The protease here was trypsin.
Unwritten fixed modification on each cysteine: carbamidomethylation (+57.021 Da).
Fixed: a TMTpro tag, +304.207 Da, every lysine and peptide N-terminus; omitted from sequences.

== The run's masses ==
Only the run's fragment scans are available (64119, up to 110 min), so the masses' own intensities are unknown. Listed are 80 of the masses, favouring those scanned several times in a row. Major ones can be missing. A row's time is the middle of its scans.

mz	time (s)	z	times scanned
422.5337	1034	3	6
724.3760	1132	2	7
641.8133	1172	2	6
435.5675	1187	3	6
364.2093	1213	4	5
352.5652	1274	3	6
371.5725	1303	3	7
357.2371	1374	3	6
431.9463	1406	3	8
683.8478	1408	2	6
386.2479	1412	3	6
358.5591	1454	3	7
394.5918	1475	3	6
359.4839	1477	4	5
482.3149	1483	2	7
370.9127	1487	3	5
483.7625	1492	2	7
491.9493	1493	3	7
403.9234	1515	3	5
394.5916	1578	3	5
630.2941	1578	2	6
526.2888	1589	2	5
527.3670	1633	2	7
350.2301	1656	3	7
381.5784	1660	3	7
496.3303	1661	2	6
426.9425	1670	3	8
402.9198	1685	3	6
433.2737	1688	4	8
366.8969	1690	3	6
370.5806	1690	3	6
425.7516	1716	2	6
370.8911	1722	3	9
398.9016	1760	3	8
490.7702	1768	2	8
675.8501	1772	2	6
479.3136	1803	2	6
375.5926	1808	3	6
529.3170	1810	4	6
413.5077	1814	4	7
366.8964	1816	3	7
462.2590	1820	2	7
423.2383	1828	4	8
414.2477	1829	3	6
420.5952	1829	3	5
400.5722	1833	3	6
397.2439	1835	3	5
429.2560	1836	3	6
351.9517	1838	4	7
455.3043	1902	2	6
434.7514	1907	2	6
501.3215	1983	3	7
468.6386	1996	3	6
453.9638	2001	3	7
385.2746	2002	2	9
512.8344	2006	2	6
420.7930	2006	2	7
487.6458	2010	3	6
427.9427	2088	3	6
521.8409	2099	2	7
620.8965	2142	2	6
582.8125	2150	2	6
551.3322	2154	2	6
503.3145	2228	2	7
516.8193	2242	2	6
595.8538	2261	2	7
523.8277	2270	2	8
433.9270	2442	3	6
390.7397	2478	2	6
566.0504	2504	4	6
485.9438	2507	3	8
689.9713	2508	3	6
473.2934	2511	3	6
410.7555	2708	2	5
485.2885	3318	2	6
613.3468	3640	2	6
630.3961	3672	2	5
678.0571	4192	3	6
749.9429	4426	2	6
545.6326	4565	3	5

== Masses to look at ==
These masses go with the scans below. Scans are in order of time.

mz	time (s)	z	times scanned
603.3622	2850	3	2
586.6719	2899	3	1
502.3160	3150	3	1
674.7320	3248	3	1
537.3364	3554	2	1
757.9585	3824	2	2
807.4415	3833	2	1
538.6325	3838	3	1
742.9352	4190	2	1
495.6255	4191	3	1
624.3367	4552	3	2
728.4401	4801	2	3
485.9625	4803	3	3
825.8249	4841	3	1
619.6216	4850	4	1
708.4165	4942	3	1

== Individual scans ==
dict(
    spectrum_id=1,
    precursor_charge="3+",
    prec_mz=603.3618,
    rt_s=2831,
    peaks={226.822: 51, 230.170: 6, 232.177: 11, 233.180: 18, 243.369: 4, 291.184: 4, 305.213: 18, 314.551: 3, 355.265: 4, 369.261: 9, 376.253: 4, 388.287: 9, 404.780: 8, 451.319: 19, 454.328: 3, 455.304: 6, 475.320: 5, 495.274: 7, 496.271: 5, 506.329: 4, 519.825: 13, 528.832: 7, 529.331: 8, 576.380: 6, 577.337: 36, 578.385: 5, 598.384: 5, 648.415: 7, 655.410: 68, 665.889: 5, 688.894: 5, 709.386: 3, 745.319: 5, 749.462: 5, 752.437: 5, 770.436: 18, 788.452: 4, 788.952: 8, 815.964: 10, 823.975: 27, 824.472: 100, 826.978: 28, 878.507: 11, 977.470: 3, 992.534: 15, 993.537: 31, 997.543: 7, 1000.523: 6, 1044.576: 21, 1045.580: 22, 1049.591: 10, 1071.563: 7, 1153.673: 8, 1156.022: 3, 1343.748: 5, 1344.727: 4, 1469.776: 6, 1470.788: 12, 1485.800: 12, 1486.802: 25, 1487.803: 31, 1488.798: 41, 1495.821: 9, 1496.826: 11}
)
Candidate sequences: {"KATEN[Deamidated]GFK": "99%"}
Fragment assignments: 451.319 (y1), 598.384 (y2), 655.410 (y3), 770.436 (y4), 1000.523 (y6), 1071.563 (y7), 369.261 (b1++), 404.780 (b2++), 455.304 (b3++), 519.825 (b4++), 1153.673 (b5), 577.337 (b5++), 291.184 (y2-NH3++), 305.213 (whole tag)

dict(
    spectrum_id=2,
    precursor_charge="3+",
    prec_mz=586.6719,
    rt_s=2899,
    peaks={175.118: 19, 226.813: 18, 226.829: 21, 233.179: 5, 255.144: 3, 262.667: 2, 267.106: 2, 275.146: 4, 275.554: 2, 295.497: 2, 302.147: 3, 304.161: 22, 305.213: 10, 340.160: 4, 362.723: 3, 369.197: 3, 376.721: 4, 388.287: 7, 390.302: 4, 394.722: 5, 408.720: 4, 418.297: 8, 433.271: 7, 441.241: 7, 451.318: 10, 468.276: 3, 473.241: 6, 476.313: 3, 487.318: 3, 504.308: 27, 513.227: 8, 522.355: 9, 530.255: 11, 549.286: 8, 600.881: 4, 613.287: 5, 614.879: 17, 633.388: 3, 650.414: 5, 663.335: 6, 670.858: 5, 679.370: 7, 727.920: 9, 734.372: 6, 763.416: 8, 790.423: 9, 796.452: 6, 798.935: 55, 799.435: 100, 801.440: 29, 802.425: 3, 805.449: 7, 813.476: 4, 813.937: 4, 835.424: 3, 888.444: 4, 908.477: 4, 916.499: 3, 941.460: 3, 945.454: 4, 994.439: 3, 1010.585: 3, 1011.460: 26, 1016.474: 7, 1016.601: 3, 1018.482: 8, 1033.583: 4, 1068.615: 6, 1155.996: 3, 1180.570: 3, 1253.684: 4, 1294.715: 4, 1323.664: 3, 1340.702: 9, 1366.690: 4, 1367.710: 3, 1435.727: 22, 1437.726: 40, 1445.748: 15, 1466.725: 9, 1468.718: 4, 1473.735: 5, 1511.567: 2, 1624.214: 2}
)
Candidate sequences: {"LSGYAKPEER": "99%"}
Fragment assignments: 175.118 (y1), 304.161 (y2), 530.255 (y4), 1033.583 (y6), 1253.684 (y8), 1340.702 (y9), 670.858 (y9++), 418.297 (b1), 796.452 (b5), 614.879 (b6++), 727.920 (b8++), 513.227 (y4-NH3), 487.318 (b2-H2O), 390.302 (a1), 305.213 (whole tag)

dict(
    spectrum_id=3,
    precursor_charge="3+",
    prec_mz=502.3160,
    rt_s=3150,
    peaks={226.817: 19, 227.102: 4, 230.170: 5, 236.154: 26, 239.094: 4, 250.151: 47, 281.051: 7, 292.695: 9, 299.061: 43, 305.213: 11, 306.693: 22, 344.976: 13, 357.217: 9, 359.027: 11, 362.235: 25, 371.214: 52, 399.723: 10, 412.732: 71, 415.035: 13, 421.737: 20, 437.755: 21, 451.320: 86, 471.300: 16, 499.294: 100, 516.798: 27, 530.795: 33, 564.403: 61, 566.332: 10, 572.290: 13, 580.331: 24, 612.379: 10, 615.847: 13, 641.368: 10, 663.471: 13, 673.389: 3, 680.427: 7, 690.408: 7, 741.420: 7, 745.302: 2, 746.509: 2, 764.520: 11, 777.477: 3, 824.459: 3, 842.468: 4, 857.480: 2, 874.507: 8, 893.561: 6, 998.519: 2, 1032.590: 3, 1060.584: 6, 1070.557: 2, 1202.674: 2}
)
Candidate sequences: {"GHLETVIK": "99%"}
Fragment assignments: 451.320 (y1), 564.403 (y2), 663.471 (y3), 764.520 (y4), 893.561 (y5), 362.235 (b1), 499.294 (b2), 250.151 (b2++), 612.379 (b3), 306.693 (b3++), 741.420 (b4), 371.214 (b4++), 842.468 (b5), 421.737 (b5++), 746.509 (y4-H2O), 824.459 (b5-H2O), 412.732 (b5-H2O++), 471.300 (a2), 305.213 (whole tag)

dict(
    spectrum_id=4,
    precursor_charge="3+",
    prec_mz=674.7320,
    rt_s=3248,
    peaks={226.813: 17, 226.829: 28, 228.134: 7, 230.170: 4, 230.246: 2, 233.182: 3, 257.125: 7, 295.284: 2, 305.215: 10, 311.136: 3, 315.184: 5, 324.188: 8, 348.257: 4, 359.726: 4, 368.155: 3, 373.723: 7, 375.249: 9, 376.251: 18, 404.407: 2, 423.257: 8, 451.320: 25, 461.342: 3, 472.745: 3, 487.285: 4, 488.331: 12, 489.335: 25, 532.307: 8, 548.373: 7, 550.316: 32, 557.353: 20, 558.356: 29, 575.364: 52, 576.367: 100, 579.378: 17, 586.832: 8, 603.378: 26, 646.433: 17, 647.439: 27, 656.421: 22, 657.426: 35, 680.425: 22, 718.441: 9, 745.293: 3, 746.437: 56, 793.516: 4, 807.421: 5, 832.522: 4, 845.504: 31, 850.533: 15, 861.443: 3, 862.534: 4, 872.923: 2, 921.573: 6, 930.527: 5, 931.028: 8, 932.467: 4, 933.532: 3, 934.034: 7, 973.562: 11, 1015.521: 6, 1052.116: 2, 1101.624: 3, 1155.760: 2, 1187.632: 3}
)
Candidate sequences: {"SGTPVVQQAGLTQK": "99%"}
Fragment assignments: 451.320 (y1), 579.378 (y2), 680.425 (y3), 793.516 (y4), 850.533 (y5), 921.573 (y6), 550.316 (b3), 746.437 (b5), 845.504 (b6), 973.562 (b7), 1101.624 (b8), 832.522 (y5-H2O), 532.307 (b3-H2O), 718.441 (a5), 257.125 (internal QAG), 305.215 (whole tag)

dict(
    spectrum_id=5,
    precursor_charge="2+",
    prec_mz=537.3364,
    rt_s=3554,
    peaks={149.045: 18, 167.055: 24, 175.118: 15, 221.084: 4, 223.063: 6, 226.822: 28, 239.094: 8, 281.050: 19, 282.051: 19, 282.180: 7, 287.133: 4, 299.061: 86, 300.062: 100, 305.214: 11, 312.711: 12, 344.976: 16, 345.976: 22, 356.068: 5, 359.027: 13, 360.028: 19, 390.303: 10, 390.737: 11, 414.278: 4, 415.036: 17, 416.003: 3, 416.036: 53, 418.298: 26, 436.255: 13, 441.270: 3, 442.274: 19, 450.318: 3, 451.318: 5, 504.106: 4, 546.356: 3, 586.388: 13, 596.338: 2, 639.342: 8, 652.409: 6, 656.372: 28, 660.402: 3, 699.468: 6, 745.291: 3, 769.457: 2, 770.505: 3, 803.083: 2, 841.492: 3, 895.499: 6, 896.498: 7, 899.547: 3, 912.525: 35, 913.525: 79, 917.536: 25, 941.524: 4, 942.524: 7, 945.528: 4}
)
Candidate sequences: {"LPALAER": "60%", "IPALAER": "15%", "another sequence or form": "25%"}
The I/L forms fit the peaks equally well.
Fragment assignments (top candidate): 175.118 (y1), 656.372 (y6), 418.298 (b1), 586.388 (b3), 699.468 (b4), 770.505 (b5), 899.547 (b6), 287.133 (y2-NH3), 639.342 (y6-NH3), 390.303 (a1), 305.214 (whole tag)

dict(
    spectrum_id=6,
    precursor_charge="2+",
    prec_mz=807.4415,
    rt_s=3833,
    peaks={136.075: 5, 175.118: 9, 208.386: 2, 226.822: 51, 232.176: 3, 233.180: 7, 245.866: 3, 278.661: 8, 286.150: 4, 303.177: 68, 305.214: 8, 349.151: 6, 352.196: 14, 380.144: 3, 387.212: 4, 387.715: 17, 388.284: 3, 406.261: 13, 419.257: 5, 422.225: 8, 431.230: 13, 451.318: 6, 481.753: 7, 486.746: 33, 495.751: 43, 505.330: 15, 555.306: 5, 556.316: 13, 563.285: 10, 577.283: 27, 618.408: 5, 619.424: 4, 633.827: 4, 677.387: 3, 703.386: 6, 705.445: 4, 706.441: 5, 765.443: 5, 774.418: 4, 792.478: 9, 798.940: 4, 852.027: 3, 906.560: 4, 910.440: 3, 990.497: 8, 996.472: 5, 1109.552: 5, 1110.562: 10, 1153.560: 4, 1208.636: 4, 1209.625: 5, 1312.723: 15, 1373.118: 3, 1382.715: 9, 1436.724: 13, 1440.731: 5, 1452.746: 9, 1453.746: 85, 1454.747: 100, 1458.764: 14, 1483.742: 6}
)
Candidate sequences: {"TVLSSIYQDQR": "99%"}
Fragment assignments: 175.118 (y1), 303.177 (y2), 996.472 (y8), 1109.552 (y9), 406.261 (b1), 505.330 (b2), 618.408 (b3), 705.445 (b4), 792.478 (b5), 286.150 (y2-NH3), 136.075 (immonium Y), 305.214 (whole tag)

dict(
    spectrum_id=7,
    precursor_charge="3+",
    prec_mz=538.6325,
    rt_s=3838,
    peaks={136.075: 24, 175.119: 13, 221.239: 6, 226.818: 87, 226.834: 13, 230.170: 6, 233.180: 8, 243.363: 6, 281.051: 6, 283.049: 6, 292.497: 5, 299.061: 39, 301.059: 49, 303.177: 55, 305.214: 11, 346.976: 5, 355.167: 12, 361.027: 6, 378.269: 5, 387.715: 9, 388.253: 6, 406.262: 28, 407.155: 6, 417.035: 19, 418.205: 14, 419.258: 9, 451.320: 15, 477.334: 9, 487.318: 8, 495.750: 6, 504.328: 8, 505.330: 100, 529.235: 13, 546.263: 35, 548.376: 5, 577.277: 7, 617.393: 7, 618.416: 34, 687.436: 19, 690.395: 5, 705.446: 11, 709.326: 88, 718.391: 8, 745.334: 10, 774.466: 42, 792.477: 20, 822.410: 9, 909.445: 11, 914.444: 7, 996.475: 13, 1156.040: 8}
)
The same neutral mass as scan 6, in a different charge state and at about the same time. Recurring here: that scan's b1, b2, b3, b4, b5, y1, y2 and y8.
Candidate sequences: {"TVLSSIYQDQR": "99%"}
Fragment assignments: 175.119 (y1), 303.177 (y2), 418.205 (y3), 546.263 (y4), 709.326 (y5), 355.167 (y5++), 822.410 (y6), 909.445 (y7), 996.475 (y8), 406.262 (b1), 505.330 (b2), 618.416 (b3), 705.446 (b4), 792.477 (b5), 529.235 (y4-NH3), 487.318 (b2-H2O), 687.436 (b4-H2O), 774.466 (b5-H2O), 378.269 (a1), 477.334 (a2), 407.155 (internal YQD), 136.075 (immonium Y), 305.214 (whole tag)

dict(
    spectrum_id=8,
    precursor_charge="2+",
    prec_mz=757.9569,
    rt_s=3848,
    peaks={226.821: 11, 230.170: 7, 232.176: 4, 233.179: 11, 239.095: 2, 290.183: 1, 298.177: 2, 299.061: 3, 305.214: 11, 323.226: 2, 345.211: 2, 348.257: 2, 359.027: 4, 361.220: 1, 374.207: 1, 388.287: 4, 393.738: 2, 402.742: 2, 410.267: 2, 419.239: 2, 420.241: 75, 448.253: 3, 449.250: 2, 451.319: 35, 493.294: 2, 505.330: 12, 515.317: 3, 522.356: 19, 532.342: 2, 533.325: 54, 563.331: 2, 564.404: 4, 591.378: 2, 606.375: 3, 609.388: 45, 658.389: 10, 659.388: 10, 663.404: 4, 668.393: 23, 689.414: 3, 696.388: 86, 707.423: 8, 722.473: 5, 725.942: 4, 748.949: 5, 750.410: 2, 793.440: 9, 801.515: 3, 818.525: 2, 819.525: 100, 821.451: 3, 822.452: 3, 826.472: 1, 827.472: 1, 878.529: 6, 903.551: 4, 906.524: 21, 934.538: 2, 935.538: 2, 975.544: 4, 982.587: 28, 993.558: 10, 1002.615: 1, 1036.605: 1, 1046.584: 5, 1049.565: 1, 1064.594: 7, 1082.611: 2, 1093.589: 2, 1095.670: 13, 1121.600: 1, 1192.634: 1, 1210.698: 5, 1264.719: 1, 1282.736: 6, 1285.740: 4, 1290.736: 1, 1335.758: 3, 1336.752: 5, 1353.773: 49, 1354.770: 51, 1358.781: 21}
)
Candidate sequences: {"DIYPISAK": "99%"}
Fragment assignments: 451.319 (y1), 522.356 (y2), 609.388 (y3), 722.473 (y4), 819.525 (y5), 410.267 (y5++), 982.587 (y6), 1095.670 (y7), 420.241 (b1), 533.325 (b2), 696.388 (b3), 793.440 (b4), 906.524 (b5), 993.558 (b6), 1064.594 (b7), 591.378 (y3-H2O), 801.515 (y5-H2O), 515.317 (b2-H2O), 975.544 (b6-H2O), 1046.584 (b7-H2O), 505.330 (a2), 668.393 (a3), 878.529 (a5), 1036.605 (a7), 748.949 (precursor-H2O++), 298.177 (internal PIS), 374.207 (internal IYP), 305.214 (whole tag)

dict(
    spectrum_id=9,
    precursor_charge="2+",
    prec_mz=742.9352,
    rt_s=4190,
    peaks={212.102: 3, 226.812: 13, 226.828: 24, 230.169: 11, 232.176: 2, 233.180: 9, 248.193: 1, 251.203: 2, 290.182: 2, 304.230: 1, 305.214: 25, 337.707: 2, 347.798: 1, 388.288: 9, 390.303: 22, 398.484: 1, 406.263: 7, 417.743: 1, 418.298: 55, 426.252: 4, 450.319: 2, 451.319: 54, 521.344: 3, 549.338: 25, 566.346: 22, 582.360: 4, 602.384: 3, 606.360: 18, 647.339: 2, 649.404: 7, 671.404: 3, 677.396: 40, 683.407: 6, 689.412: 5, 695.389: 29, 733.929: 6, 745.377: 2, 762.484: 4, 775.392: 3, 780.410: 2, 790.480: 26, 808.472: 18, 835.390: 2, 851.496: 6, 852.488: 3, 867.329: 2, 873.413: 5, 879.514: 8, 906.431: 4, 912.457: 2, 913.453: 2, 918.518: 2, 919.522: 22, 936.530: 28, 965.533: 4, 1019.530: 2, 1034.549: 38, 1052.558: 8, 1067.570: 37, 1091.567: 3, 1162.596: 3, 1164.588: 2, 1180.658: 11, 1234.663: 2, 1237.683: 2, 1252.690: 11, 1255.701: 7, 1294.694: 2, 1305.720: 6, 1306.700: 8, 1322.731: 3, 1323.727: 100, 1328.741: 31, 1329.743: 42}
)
Candidate sequences: {"LMGAIEDK": "99%"}
Fragment assignments: 451.319 (y1), 566.346 (y2), 695.389 (y3), 808.472 (y4), 879.514 (y5), 936.530 (y6), 1067.570 (y7), 418.298 (b1), 549.338 (b2), 606.360 (b3), 677.396 (b4), 790.480 (b5), 919.522 (b6), 1034.549 (b7), 918.518 (y6-H2O), 390.303 (a1), 521.344 (a2), 649.404 (a4), 762.484 (a5), 733.929 (precursor-H2O++), 305.214 (whole tag)
Probably co-isolated: TPVSFEPTPNPATMK (3+, m/z 742.41): 582.360 (y2), 602.384 (b3), 683.407 (y3), 689.412 (b4), 851.496 (y5)

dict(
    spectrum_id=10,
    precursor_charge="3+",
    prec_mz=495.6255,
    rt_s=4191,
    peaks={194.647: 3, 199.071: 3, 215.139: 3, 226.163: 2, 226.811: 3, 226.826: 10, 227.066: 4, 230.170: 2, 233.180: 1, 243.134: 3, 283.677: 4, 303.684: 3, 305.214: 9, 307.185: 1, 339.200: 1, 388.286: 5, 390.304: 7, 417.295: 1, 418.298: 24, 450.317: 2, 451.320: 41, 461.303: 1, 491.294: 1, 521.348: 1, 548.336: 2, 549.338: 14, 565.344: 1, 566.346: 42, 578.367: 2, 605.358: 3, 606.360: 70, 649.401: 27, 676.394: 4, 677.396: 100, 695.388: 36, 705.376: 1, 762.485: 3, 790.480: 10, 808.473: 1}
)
Same neutral mass as scan 9, in a different charge state and at about the same time. Recurring here: that scan's b2, b3, b4, b5, y1, y2, y3 and y4.
Candidate sequences: {"LMGAIEDK": "99%"}
Fragment assignments: 451.320 (y1), 226.163 (y1++), 566.346 (y2), 283.677 (y2++), 695.388 (y3), 808.473 (y4), 418.298 (b1), 549.338 (b2), 606.360 (b3), 677.396 (b4), 790.480 (b5), 548.336 (y2-H2O), 390.304 (a1), 521.348 (a2), 578.367 (a3), 649.401 (a4), 762.485 (a5), 215.139 (internal IE-CO), 243.134 (internal IE), 305.214 (whole tag)

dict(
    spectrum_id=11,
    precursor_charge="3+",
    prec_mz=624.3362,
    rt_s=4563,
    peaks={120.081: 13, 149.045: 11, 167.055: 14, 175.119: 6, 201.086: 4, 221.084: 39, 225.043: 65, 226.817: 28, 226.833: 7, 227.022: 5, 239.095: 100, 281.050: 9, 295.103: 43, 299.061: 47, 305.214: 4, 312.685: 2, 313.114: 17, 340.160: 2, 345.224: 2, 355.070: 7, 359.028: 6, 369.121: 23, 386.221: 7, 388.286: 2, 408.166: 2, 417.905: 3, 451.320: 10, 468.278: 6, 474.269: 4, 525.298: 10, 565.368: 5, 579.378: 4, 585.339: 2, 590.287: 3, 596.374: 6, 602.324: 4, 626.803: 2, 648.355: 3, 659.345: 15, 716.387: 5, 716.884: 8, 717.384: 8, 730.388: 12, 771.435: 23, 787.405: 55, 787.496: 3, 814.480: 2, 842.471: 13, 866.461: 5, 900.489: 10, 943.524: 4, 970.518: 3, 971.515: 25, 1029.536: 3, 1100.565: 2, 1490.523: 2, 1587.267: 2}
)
Candidate sequences: {"YGVFAEIGAGQEVAR": "99%"}
Fragment assignments: 175.119 (y1), 345.224 (y3), 474.269 (y4), 602.324 (y5), 659.345 (y6), 730.388 (y7), 787.405 (y8), 900.489 (y9), 1029.536 (y10), 1100.565 (y11), 468.278 (b1), 525.298 (b2), 771.435 (b4), 842.471 (b5), 971.515 (b6), 596.374 (a3), 814.480 (a5), 943.524 (a6), 120.081 (immonium F), 305.214 (whole tag)

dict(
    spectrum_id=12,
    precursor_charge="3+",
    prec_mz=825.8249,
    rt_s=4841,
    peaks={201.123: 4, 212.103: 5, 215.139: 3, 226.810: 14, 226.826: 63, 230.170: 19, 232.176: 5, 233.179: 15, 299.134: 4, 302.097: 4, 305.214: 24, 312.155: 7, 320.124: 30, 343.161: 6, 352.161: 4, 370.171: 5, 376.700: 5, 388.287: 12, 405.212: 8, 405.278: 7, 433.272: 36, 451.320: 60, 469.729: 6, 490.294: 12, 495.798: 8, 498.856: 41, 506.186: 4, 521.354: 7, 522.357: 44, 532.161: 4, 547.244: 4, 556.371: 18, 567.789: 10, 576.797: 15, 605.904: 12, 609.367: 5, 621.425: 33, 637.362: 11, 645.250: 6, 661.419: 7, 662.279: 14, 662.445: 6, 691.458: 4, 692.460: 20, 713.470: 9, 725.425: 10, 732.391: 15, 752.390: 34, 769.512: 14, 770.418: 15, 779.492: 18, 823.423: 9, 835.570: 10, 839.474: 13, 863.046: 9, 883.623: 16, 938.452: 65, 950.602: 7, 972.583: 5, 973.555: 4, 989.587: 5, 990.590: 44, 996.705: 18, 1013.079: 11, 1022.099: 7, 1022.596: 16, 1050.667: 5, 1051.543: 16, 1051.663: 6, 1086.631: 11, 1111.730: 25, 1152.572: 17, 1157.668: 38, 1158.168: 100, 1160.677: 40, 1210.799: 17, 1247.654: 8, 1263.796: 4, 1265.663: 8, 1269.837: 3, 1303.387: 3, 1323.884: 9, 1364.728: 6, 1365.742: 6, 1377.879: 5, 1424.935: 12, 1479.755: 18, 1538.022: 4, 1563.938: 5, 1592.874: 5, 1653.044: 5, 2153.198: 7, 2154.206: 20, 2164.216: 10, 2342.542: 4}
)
Candidate sequences: {"QGFDADITIVDLKK": "99%"}
Fragment assignments: 451.320 (y1), 883.623 (y2), 996.705 (y3), 498.856 (y3++), 1111.730 (y4), 556.371 (y4++), 1210.799 (y5), 605.904 (y5++), 1323.884 (y6), 662.445 (y6++), 1424.935 (y7), 1538.022 (y8), 769.512 (y8++), 1653.044 (y9), 1022.099 (y13++), 433.272 (b1), 490.294 (b2), 637.362 (b3), 752.390 (b4), 823.423 (b5), 938.452 (b6), 1051.543 (b7), 1265.663 (b9), 1364.728 (b10), 1479.755 (b11), 1013.079 (b13++), 1247.654 (b9-H2O), 405.278 (a1), 609.367 (a3), 302.097 (internal DAD), 320.124 (internal GFD), 661.419 (internal DLK), 305.214 (whole tag), 1022.596 (y13++ iso1), 1365.742 (b10 iso1)

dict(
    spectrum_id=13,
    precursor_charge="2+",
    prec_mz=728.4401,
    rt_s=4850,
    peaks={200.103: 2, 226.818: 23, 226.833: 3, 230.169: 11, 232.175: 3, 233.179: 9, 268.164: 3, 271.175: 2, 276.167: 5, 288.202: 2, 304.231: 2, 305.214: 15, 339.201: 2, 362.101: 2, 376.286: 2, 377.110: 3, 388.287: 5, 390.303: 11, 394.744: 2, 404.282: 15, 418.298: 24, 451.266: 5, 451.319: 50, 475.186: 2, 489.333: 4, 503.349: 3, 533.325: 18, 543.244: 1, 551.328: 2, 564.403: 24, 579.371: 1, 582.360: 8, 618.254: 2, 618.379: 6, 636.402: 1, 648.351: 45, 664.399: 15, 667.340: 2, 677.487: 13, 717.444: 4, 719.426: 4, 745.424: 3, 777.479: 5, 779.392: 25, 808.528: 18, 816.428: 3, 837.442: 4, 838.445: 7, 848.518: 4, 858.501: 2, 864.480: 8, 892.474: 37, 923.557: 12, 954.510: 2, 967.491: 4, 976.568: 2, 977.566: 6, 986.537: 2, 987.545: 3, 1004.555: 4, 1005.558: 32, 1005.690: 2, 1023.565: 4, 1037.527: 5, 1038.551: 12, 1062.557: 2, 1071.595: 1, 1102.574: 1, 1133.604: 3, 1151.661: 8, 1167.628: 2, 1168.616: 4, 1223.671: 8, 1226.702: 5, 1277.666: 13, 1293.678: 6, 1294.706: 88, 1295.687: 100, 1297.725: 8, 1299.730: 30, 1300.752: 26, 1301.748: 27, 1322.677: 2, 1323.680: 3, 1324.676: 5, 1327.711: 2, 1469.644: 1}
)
Candidate sequences: {"LDDMLLK": "99%"}
Fragment assignments: 451.319 (y1), 564.403 (y2), 677.487 (y3), 808.528 (y4), 923.557 (y5), 418.298 (b1), 533.325 (b2), 648.351 (b3), 779.392 (b4), 892.474 (b5), 1005.558 (b6), 987.545 (b6-H2O), 390.303 (a1), 864.480 (a5), 977.566 (a6), 362.101 (internal DDM), 475.186 (internal DDML), 305.214 (whole tag)
Probably co-isolated: LAEVASEYLR (2+, m/z 727.91): 288.202 (y2), 451.266 (y3), 489.333 (b2), 618.379 (b3), 667.340 (y5), 717.444 (b4), 837.442 (y7), 1004.555 (b7), 1037.527 (y9)

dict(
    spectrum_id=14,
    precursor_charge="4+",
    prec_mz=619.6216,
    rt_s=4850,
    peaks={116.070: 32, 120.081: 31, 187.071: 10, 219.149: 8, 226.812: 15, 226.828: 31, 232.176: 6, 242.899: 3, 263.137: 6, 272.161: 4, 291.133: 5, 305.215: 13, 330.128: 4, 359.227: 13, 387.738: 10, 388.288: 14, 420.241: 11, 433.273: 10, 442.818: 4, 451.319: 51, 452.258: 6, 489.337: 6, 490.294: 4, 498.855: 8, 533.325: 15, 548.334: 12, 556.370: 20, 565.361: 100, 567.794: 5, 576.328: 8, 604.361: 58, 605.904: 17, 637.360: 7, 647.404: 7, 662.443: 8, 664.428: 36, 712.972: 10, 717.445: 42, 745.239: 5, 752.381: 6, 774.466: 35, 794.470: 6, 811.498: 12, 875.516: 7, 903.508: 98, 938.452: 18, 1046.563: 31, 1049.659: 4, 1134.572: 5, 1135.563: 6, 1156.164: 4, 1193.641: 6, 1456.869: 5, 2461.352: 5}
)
Same neutral mass as scan 12, at another charge and at about the same time. The peaks in common include scan 12's b3, b4, b6, y1, y3++, y4++, y5++ and y6++.
Candidate sequences: {"QGFDADITIVDLKK": "99%"}
Fragment assignments: 451.319 (y1), 498.855 (y3++), 556.370 (y4++), 605.904 (y5++), 662.443 (y6++), 712.972 (y7++), 433.273 (b1), 490.294 (b2), 637.360 (b3), 752.381 (b4), 938.452 (b6), 1134.572 (b8-H2O), 1135.563 (b8-NH3), 120.081 (immonium F), 305.215 (whole tag)

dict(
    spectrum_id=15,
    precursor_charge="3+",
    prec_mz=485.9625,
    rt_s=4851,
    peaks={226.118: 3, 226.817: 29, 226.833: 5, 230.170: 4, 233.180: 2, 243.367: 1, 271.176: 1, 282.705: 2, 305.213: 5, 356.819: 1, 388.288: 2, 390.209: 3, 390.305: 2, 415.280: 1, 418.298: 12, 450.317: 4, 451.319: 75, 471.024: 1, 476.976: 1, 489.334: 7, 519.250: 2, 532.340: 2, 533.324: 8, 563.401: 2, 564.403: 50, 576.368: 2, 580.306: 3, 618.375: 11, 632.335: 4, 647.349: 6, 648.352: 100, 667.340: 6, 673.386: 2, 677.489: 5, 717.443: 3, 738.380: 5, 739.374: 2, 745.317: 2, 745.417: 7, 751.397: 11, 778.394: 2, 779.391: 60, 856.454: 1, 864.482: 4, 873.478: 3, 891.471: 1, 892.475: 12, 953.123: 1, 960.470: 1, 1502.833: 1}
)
Same neutral mass as scan 13, at another charge and at about the same time. Shared peaks include scan 13's b1, b2, b3, b4, b5, y1, y2 and y3.
Candidate sequences: {"LDDMLLK": "98%"}
Fragment assignments: 451.319 (y1), 564.403 (y2), 282.705 (y2++), 677.489 (y3), 418.298 (b1), 533.324 (b2), 648.352 (b3), 779.391 (b4), 892.475 (b5), 390.305 (a1), 751.397 (a4), 864.482 (a5), 305.213 (whole tag)
Probably co-isolated: LAEVASEYLR (3+, m/z 485.61): 489.334 (b2), 580.306 (y4), 618.375 (b3), 667.340 (y5), 717.443 (b4), 738.380 (y6)

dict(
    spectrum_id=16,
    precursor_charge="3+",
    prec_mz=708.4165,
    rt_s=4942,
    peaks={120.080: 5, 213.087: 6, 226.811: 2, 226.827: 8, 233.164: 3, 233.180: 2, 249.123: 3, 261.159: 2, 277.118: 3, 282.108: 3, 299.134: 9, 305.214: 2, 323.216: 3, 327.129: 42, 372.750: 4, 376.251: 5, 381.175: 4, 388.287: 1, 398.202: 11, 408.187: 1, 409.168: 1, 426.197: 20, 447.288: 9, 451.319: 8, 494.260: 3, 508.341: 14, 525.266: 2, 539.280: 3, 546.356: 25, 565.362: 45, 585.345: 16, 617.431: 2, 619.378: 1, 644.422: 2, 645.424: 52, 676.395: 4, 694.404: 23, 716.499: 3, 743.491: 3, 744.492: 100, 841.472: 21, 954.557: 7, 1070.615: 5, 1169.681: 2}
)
Candidate sequences: {"AAVVVPDNVLFEGGK": "99%"}
Fragment assignments: 451.319 (y1), 508.341 (y2), 565.362 (y3), 694.404 (y4), 841.472 (y5), 954.557 (y6), 376.251 (b1), 447.288 (b2), 546.356 (b3), 645.424 (b4), 744.492 (b5), 1070.615 (b8), 1169.681 (b9), 676.395 (y4-H2O), 617.431 (a4), 716.499 (a5), 213.087 (internal PD), 233.164 (internal LF-CO), 249.123 (internal FE-CO), 261.159 (internal LF), 277.118 (internal FE), 327.129 (internal PDN), 426.197 (internal VPDN), 539.280 (internal PDNVL), 120.080 (immonium F), 305.214 (whole tag)

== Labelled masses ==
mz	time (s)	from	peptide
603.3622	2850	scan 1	KATEN[Deamidated]GFK
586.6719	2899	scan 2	LSGYAKPEER
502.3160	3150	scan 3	GHLETVIK
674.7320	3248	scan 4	SGTPVVQQAGLTQK
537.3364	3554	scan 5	LPALAER (uncertain)
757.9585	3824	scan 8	DIYPISAK
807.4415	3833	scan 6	TVLSSIYQDQR
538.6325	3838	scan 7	TVLSSIYQDQR
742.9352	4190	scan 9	LMGAIEDK
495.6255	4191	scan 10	LMGAIEDK
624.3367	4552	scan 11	YGVFAEIGAGQEVAR
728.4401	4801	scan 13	LDDMLLK
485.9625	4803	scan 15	LDDMLLK
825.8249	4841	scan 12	QGFDADITIVDLKK
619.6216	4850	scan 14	QGFDADITIVDLKK
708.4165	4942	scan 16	AAVVVPDNVLFEGGK